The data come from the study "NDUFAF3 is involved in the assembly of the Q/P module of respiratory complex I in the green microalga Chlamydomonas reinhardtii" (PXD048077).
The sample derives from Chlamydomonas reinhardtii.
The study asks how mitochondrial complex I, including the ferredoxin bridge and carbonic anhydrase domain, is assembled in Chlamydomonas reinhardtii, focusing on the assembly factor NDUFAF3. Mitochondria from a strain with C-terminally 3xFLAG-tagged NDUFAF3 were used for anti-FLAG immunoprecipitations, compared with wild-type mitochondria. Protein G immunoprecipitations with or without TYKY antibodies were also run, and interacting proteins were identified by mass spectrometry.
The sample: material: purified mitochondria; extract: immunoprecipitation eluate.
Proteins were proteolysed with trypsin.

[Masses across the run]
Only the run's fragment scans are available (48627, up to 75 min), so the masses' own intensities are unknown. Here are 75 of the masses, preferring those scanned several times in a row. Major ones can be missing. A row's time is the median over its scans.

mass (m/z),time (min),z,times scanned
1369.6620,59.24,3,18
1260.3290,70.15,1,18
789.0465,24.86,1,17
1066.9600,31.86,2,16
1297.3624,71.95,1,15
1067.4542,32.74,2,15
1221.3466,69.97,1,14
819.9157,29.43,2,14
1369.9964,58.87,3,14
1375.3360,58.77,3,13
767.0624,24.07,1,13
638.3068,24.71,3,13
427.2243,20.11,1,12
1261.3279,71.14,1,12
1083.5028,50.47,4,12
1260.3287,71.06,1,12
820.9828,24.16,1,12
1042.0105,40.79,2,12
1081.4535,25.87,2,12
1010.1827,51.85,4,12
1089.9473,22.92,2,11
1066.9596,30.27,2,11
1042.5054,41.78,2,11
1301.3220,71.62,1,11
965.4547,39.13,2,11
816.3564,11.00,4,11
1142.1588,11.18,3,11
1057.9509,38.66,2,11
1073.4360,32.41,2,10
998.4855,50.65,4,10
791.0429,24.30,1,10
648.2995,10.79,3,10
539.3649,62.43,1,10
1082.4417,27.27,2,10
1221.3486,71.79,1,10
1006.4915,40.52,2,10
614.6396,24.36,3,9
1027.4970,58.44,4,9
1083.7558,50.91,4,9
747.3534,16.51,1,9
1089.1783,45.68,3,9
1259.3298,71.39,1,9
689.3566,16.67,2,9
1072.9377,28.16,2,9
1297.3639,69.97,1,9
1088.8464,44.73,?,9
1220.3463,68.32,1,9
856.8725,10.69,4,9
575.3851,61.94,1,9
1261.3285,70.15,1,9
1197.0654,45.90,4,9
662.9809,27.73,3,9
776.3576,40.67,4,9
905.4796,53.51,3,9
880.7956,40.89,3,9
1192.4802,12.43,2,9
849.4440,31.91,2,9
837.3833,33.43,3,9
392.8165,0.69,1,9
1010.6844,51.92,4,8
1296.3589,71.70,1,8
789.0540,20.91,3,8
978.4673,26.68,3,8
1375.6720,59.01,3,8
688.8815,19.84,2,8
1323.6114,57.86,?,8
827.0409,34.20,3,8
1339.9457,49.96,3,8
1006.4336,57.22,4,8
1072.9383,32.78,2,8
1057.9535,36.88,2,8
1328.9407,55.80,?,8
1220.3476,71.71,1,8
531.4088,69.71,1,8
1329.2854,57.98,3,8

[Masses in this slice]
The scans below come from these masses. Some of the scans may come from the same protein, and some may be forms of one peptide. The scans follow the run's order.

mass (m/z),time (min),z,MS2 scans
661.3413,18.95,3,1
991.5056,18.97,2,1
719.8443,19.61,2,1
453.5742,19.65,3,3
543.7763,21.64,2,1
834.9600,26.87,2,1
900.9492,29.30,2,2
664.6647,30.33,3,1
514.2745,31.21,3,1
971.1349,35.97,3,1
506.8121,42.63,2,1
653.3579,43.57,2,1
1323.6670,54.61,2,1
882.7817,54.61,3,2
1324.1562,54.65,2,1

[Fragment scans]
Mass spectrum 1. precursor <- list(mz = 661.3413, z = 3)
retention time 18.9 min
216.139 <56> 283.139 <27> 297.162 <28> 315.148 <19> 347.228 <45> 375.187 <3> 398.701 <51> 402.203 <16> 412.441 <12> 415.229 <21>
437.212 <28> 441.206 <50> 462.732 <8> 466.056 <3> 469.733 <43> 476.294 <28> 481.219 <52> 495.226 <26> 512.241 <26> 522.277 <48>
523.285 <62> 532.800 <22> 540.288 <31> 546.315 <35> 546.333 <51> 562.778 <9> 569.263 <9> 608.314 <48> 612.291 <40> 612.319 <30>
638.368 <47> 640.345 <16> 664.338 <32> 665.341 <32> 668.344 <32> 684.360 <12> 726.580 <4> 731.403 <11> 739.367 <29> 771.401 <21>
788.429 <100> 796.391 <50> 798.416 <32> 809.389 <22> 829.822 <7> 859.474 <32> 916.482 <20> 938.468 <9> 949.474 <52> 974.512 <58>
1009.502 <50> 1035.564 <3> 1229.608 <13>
Fragment ions: 788.43 y9 | 546.33 y5 | 441.21 internal-PAGSGA | 1009.50 b14 | 347.23 y3 | 664.34 b9-H2O | 859.47 y10 | 437.21 b6-H2O | 512.24 b7 | 415.23 internal-AQSK | 771.40 y9-NH3 | 916.48 y11 | 1229.61 y16 | 731.40 y8 | 938.47 b13
Call: AAPAGSGAVAGAGAGGAGGGAAQSKL (confidence 90%)

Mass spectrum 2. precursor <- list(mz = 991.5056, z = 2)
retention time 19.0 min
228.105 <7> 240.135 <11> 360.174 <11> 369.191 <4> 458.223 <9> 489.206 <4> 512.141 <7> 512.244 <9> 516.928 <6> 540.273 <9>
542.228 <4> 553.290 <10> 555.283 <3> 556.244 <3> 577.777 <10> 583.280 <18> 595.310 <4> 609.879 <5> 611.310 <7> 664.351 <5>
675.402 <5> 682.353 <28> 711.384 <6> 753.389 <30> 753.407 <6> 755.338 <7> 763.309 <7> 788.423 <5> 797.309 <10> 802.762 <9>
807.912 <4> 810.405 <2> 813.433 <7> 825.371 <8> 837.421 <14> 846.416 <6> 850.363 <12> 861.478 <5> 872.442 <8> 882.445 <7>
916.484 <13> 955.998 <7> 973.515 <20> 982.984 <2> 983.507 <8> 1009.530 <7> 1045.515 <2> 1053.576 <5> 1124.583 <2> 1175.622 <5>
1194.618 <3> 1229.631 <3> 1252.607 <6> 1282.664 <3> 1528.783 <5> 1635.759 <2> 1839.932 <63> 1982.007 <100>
The same neutral mass as scan 1, in a different charge state and at about the same time. Shared peaks include that scan's b7, y9, y11 and y16.
Fragment ions: 1982.01 p | 1839.93 y24 | 753.39 b10 | 682.35 b9 | 973.52 y12 | 583.28 b8 | 916.48 y11 | 240.14 b3 | 512.24 b7 | 956.00 y25^2 | 788.42 y9 | 664.35 b9-H2O | 807.91 y21^2 | 1229.63 y16 | 1282.66 y17-H2O | 1635.76 b23 | 982.98 p-NH3^2 | 810.41 b11
Call: AAPAGSGAVAGAGAGGAGGGAAQSKL (confidence 99%)

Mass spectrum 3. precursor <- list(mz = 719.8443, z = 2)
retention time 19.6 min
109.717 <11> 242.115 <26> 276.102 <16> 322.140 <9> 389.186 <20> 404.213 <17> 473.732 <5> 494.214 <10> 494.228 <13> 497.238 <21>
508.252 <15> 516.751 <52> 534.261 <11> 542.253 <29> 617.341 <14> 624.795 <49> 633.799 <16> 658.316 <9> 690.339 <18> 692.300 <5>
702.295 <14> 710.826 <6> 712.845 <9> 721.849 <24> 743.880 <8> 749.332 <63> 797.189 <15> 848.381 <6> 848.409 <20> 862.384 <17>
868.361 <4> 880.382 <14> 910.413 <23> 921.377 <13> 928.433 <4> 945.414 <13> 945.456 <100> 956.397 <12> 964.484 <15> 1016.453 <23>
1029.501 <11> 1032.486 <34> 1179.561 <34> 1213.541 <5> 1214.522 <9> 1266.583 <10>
Fragment ions: 945.46 y8 | 749.33 y6 | 516.75 y9^2 | 624.80 y11-H2O^2 | 1179.56 y10 | 1032.49 y9 | 242.12 b3-H2O | 389.19 b4-H2O | 848.41 y7 | 690.34 b7 | 404.21 y3 | 633.80 y11^2 | 494.23 b5 | 1266.58 y11 | 322.14 internal-SFS | 710.83 p-H2O^2 | 928.43 y8-NH3
Call: ATSFSPVTDEEQK (confidence 99%)

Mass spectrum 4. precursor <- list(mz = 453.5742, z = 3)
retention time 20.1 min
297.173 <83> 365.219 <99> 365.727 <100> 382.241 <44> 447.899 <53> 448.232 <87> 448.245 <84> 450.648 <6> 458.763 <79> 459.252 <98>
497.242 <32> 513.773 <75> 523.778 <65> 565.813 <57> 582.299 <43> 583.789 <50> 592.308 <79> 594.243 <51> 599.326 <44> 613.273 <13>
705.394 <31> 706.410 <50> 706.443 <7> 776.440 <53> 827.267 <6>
Fragment ions: no assignments
Call: no confident match

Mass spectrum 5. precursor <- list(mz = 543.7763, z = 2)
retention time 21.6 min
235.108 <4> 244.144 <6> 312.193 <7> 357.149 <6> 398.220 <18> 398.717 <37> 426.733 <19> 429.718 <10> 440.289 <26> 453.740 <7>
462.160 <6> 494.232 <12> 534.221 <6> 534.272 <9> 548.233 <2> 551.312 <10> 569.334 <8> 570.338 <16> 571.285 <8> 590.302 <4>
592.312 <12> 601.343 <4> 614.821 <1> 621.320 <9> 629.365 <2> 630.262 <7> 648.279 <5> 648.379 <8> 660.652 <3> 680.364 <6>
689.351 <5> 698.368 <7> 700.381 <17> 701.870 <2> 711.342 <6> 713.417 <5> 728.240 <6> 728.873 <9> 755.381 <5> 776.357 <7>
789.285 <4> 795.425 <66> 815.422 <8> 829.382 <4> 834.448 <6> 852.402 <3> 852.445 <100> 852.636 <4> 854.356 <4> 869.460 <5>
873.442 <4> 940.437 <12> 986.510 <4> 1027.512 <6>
Fragment ions: 852.45 y8 | 795.43 y7 | 440.29 y4 | 426.73 y8^2 | 398.22 y7^2 | 940.44 b9 | 551.31 y5-H2O | 569.33 y5 | 698.37 y6 | 834.45 y8-H2O | 680.36 y6-H2O | 235.11 b2
Call: SFGPEEPPVK (confidence 99%)

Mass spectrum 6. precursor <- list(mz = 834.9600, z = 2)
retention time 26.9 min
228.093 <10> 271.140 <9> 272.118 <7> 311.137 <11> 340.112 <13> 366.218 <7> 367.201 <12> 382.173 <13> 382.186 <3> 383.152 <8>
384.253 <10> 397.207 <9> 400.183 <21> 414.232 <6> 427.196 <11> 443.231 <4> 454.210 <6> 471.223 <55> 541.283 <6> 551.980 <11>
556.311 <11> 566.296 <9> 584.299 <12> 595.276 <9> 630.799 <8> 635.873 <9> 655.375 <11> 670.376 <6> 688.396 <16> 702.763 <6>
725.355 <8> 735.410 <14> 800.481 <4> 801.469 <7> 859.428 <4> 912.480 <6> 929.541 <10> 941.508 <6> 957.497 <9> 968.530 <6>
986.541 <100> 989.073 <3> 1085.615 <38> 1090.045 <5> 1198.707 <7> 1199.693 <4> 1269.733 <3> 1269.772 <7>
Fragment ions: 986.54 y11 | 471.22 b5 | 1085.62 y12 | 400.18 b4 | 382.17 b4-H2O | 584.30 b6 | 311.14 b3-H2O | 556.31 a6 | 271.14 internal-AQA | 566.30 b6-H2O | 383.15 b4-NH3 | 1198.71 y13 | 912.48 y10-NH3 | 968.53 y11-H2O | 670.38 y8-NH3 | 443.23 a5 | 800.48 y9 | 1269.73 y14
Call: EAQAALVGELGGAAGARK (confidence 90%)

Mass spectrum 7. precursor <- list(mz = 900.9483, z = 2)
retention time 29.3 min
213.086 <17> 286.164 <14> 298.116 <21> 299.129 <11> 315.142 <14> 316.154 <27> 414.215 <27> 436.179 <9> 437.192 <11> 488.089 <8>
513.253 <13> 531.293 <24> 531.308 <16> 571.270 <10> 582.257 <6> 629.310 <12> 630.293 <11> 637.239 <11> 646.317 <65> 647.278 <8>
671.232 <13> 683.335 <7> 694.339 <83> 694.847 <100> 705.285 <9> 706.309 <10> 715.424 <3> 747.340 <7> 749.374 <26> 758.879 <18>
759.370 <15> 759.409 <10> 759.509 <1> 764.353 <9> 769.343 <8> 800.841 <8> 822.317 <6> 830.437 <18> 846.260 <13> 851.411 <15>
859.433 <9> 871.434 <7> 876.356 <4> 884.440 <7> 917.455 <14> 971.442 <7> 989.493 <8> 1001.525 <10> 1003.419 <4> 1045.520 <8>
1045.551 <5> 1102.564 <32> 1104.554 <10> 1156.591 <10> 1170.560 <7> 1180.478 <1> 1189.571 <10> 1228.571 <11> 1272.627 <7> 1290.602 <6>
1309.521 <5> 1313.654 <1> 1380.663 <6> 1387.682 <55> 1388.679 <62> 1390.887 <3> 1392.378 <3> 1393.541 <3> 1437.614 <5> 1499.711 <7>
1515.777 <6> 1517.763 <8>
Fragment ions: 694.85 y13^2 M+1 | 694.34 y13^2 | 646.32 y5 | 1388.68 y13 M+1 | 1387.68 y13 | 1102.56 y10 | 414.22 b3 | 749.37 y14-H2O^2 | 531.29 y4 | 830.44 y7 | 851.41 y15^2 | 917.46 y8 | 1189.57 y11 | 759.41 y6 | 1045.52 y9 | 1272.63 y12-H2O | 971.44 b9 | 884.44 b8 | 1380.66 b13-H2O
Call: VWQPTSGQSAIDQDIR (confidence 99%)

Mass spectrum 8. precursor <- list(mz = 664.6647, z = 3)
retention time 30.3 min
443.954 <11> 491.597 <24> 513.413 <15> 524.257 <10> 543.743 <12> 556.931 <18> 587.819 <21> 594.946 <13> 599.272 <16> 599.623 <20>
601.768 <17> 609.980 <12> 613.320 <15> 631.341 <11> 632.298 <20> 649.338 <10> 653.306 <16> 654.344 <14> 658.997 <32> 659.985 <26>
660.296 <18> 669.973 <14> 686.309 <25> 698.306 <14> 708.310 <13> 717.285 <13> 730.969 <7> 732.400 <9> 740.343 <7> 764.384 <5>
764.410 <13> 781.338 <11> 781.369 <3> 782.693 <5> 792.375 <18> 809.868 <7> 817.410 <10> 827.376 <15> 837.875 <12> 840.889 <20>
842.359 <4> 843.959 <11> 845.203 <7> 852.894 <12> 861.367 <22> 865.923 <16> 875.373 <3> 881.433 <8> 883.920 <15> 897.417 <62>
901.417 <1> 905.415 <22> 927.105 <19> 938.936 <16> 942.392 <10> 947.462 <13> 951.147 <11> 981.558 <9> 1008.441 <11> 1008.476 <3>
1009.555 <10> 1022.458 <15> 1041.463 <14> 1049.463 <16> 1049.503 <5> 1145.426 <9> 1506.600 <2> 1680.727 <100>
Fragment ions: 1680.73 y16 | 897.42 y17^2 | 660.30 y12-NH3^2 | 653.31 y5 | 827.38 y7 | 1041.46 y9 | 781.34 y15-H2O^2 | 524.26 y4 | 942.39 y8 | 740.34 y6
Call: VVLTDGASHAVDSSEMAFR (confidence 90%)

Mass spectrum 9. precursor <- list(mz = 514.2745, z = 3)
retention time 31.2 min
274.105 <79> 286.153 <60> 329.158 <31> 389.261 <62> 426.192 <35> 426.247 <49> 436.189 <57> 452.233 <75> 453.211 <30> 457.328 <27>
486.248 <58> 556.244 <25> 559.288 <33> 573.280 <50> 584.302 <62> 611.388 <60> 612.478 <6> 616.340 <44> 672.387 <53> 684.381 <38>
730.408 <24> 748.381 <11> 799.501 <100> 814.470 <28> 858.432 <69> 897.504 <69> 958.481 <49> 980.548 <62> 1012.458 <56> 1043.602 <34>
Relative to scan 6, the neutral mass is about 128.10 Da lighter. Recurring here: scan 6's b6. Shifted by that mass: scan 6's y9 to 672.39 (y8 here), y11 to 858.43 (y10 here).
Fragment ions: 858.43 y10 | 584.30 b6 | 286.15 y3-NH3 | 672.39 y8 | 559.29 y7 | 453.21 b5-H2O
Call: EAQAALVGELGGAAGAR (confidence 90%)

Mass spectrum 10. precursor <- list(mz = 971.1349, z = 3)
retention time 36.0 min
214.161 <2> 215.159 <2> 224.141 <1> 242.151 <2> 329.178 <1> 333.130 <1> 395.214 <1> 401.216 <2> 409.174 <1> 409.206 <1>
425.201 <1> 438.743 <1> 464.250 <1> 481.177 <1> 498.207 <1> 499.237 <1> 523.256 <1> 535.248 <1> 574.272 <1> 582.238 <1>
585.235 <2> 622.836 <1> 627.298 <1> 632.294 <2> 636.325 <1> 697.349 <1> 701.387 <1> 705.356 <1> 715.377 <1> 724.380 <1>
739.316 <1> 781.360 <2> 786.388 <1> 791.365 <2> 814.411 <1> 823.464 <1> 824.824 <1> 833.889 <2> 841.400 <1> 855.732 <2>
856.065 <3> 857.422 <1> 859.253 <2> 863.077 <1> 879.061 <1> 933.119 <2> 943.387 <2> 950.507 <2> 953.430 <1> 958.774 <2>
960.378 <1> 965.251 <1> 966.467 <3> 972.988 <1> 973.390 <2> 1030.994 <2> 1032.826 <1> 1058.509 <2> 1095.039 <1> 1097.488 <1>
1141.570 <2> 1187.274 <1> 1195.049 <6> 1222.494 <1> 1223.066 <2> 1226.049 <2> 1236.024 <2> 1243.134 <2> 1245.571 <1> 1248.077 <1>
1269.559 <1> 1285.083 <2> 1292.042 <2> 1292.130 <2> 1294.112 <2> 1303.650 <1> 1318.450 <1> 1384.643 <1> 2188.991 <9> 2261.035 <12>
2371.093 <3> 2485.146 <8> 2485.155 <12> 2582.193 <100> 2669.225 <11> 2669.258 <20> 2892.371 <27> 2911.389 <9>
Fragment ions: 2582.19 y25 | 2669.23 y26 | 2188.99 y21 | 2485.15 y24 | 242.15 b2 | 329.18 b3 | 224.14 b2-H2O | 786.39 y8-NH3 | 705.36 b7-NH3 | 409.21 b4-NH3 | 857.42 y9-NH3
Call: QLSPPQAEEEEEEAVAVAEAGTERGGAR picked at isotope +1 (confidence 60%)

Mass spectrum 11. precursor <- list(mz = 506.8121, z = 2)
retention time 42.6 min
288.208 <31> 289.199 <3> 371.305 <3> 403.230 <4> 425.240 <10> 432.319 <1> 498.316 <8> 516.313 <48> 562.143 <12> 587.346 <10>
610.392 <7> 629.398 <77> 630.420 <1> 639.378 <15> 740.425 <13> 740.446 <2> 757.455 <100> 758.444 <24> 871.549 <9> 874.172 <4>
Fragment ions: 757.46 y6 | 629.40 y5 | 516.31 y4 | 740.43 y6-NH3 | 610.39 b6 | 403.23 y3
Call: AALQLLDLR (confidence 99%)

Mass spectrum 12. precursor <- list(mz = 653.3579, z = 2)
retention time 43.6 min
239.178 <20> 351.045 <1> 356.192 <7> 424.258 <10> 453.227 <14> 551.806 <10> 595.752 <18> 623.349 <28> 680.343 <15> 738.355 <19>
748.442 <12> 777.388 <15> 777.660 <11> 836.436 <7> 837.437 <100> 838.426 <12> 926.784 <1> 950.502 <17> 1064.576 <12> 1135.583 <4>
Fragment ions: 837.44 y7 | 738.36 y6 | 950.50 y8 | 453.23 y3 | 1064.58 y9 | 836.44 b9-NH3 | 356.19 b4 | 1135.58 y10
Call: LGANIVN[Deamidated]GLFMR (confidence 90%)

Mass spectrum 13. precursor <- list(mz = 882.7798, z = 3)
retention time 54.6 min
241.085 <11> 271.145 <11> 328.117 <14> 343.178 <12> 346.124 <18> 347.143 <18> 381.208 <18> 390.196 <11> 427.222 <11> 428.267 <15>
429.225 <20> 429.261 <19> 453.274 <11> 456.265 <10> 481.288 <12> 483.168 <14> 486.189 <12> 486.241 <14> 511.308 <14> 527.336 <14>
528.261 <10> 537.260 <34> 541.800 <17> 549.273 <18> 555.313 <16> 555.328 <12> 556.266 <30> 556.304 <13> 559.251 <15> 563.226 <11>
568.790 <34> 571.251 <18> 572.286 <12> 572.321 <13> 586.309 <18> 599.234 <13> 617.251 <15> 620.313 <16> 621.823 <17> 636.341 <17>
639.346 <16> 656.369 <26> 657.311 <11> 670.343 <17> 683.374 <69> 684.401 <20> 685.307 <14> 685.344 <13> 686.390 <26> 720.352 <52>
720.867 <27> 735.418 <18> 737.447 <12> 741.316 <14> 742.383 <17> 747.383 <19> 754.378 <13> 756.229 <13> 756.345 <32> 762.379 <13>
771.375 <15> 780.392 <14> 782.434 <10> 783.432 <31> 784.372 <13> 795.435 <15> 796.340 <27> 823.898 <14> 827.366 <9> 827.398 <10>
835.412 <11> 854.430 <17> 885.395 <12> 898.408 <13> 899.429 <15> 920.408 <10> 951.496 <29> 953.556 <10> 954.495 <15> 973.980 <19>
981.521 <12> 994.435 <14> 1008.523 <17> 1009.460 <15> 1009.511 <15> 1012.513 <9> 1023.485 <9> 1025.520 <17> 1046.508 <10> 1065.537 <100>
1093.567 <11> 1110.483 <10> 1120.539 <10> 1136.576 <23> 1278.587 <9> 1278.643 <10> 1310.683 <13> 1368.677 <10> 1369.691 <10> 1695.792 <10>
Fragment ions: 1065.54 y10 | 537.26 y4 | 568.79 y11^2 | 951.50 y8 | 1136.58 y11 | 346.12 internal-SEE | 854.43 y7 | 1008.52 y9 | 636.34 y5 | 527.34 a5 | 685.31 internal-PLSEEE | 343.18 internal-VGW | 981.52 b9 | 555.33 b5 | 427.22 internal-EPLS | 453.27 internal-IEPL | 390.20 y3 | 1695.79 b17 | 1369.69 b12 M+1 | 1046.51 y20^2 | 1278.64 y13 | 1368.68 b12
Call: VVGWIEPLSEEEAAAGGPAFVFENK (confidence 90%)

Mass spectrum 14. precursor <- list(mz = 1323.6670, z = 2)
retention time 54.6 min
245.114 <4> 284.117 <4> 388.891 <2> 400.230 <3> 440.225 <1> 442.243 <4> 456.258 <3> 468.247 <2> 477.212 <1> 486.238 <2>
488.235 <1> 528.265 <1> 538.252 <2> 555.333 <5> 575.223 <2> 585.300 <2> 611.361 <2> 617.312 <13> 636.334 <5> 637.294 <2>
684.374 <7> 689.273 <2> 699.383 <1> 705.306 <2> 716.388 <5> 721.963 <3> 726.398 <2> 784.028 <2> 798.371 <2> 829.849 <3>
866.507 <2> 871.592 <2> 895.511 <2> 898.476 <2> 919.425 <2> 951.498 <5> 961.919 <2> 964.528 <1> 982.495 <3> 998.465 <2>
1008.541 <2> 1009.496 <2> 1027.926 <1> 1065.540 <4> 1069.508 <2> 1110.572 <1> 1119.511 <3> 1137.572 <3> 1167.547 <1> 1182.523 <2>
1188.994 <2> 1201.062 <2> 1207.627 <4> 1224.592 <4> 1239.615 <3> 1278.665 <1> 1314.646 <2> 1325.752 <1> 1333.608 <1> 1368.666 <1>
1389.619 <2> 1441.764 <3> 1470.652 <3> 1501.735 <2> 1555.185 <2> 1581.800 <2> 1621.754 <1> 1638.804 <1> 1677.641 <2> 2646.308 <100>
The same neutral mass as scan 13, at another charge and at about the same time. Recurring here: that scan's b5, b12, y5, y8, y10 and y13.
Fragment ions: 2646.31 p | 684.37 b6 | 951.50 y8 | 636.33 y5 | 555.33 b5 | 1065.54 y10 | 442.24 b4 | 1224.59 y23^2 | 1207.63 y12 | 1239.62 b11 | 1581.80 b15 | 1314.65 p-H2O^2 | 1368.67 b12 | 1278.67 y13 | 1638.80 b16 | 1110.57 b10
Call: VVGWIEPLSEEEAAAGGPAFVFENK (confidence 99%)

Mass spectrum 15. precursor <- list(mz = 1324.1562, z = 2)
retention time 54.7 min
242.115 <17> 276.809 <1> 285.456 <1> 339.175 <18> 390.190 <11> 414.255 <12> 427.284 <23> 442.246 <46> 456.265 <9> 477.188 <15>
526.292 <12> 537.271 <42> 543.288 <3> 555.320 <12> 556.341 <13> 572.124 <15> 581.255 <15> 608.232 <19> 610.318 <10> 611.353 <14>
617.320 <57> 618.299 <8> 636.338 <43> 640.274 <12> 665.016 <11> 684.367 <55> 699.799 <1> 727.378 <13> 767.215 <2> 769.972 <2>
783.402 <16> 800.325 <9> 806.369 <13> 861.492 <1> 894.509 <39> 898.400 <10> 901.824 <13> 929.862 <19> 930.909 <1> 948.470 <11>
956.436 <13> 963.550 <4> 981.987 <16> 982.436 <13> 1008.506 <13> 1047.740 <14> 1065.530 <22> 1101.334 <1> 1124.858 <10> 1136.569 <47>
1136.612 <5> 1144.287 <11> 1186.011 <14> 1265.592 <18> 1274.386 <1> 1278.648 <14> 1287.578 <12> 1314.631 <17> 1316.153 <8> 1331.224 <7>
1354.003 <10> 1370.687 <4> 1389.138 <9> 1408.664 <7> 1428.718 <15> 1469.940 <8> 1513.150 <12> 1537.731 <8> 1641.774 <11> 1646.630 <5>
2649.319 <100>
Fragment ions: 684.37 b6 | 1136.57 y11 | 442.25 b4 | 636.34 y5 | 537.27 y4 | 894.51 b8 | 1065.53 y10 | 1265.59 y24-NH3^2 | 1314.63 p-H2O^2 | 783.40 y6 | 981.99 y19^2 | 1278.65 y13 | 1008.51 y9 | 555.32 b5
Call: VVGWIEPLSEEEAAAGGPAFVFENK picked at isotope +1 (confidence 90%)

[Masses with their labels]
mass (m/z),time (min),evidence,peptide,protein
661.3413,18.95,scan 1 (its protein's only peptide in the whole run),AAPAGSGAVAGAGAGGAGGGAAQSKL,Glutathione S-transferase (A0A2K3DS20) (rests on one peptide)
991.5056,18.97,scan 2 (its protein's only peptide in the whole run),AAPAGSGAVAGAGAGGAGGGAAQSKL,Glutathione S-transferase (A0A2K3DS20) (rests on one peptide)
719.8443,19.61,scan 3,ATSFSPVTDEEQK,Tr-type G domain-containing protein (A0A2K3D792)
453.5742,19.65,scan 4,unlabelled,-
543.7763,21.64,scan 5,SFGPEEPPVK,CFAP77
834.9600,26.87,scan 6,EAQAALVGELGGAAGARK,Tr-type G domain-containing protein (A0A2K3D792)
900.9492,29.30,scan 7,VWQPTSGQSAIDQDIR,CFAP77
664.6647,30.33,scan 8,VVLTDGASHAVDSSEMAFR,Tr-type G domain-containing protein (A0A2K3D792)
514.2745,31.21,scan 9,EAQAALVGELGGAAGAR,Tr-type G domain-containing protein (A0A2K3D792)
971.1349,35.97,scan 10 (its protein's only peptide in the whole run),QLSPPQAEEEEEEAVAVAEAGTERGGAR picked at isotope +1 (uncertain),"Formiminotransferase N-terminal subdomain domain-containing protein (A0A2K3DN18), if the peptide is right (rests on one peptide)"
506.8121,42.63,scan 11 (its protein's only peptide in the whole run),AALQLLDLR,Formiminotransferase N-terminal subdomain domain-containing protein (A0A2K3DN18) (rests on one peptide)
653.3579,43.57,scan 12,LGANIVN[Deamidated]GLFMR,"Geranylgeranyl diphosphate reductase, chloroplastic (A8HNE8)"
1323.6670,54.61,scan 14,VVGWIEPLSEEEAAAGGPAFVFENK,Tr-type G domain-containing protein (A0A2K3D792)
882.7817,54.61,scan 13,VVGWIEPLSEEEAAAGGPAFVFENK,Tr-type G domain-containing protein (A0A2K3D792)
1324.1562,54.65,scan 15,VVGWIEPLSEEEAAAGGPAFVFENK picked at isotope +1,Tr-type G domain-containing protein (A0A2K3D792)

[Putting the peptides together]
- Scans 3, 6, 8, 9, 13, 14 and 15: 5 peptides of Tr-type G domain-containing protein (CHLRE_11g467553v5, A0A2K3D792). These scans cover residues 51-63, 397-421, 458-476 and 499-516 of its 520 residues.
- Scans 5 and 7: 2 peptides of Cilia- and flagella-associated protein 77 (CFAP77, A8IB22). These scans cover residues 2-17 and 162-171 of its 270 residues.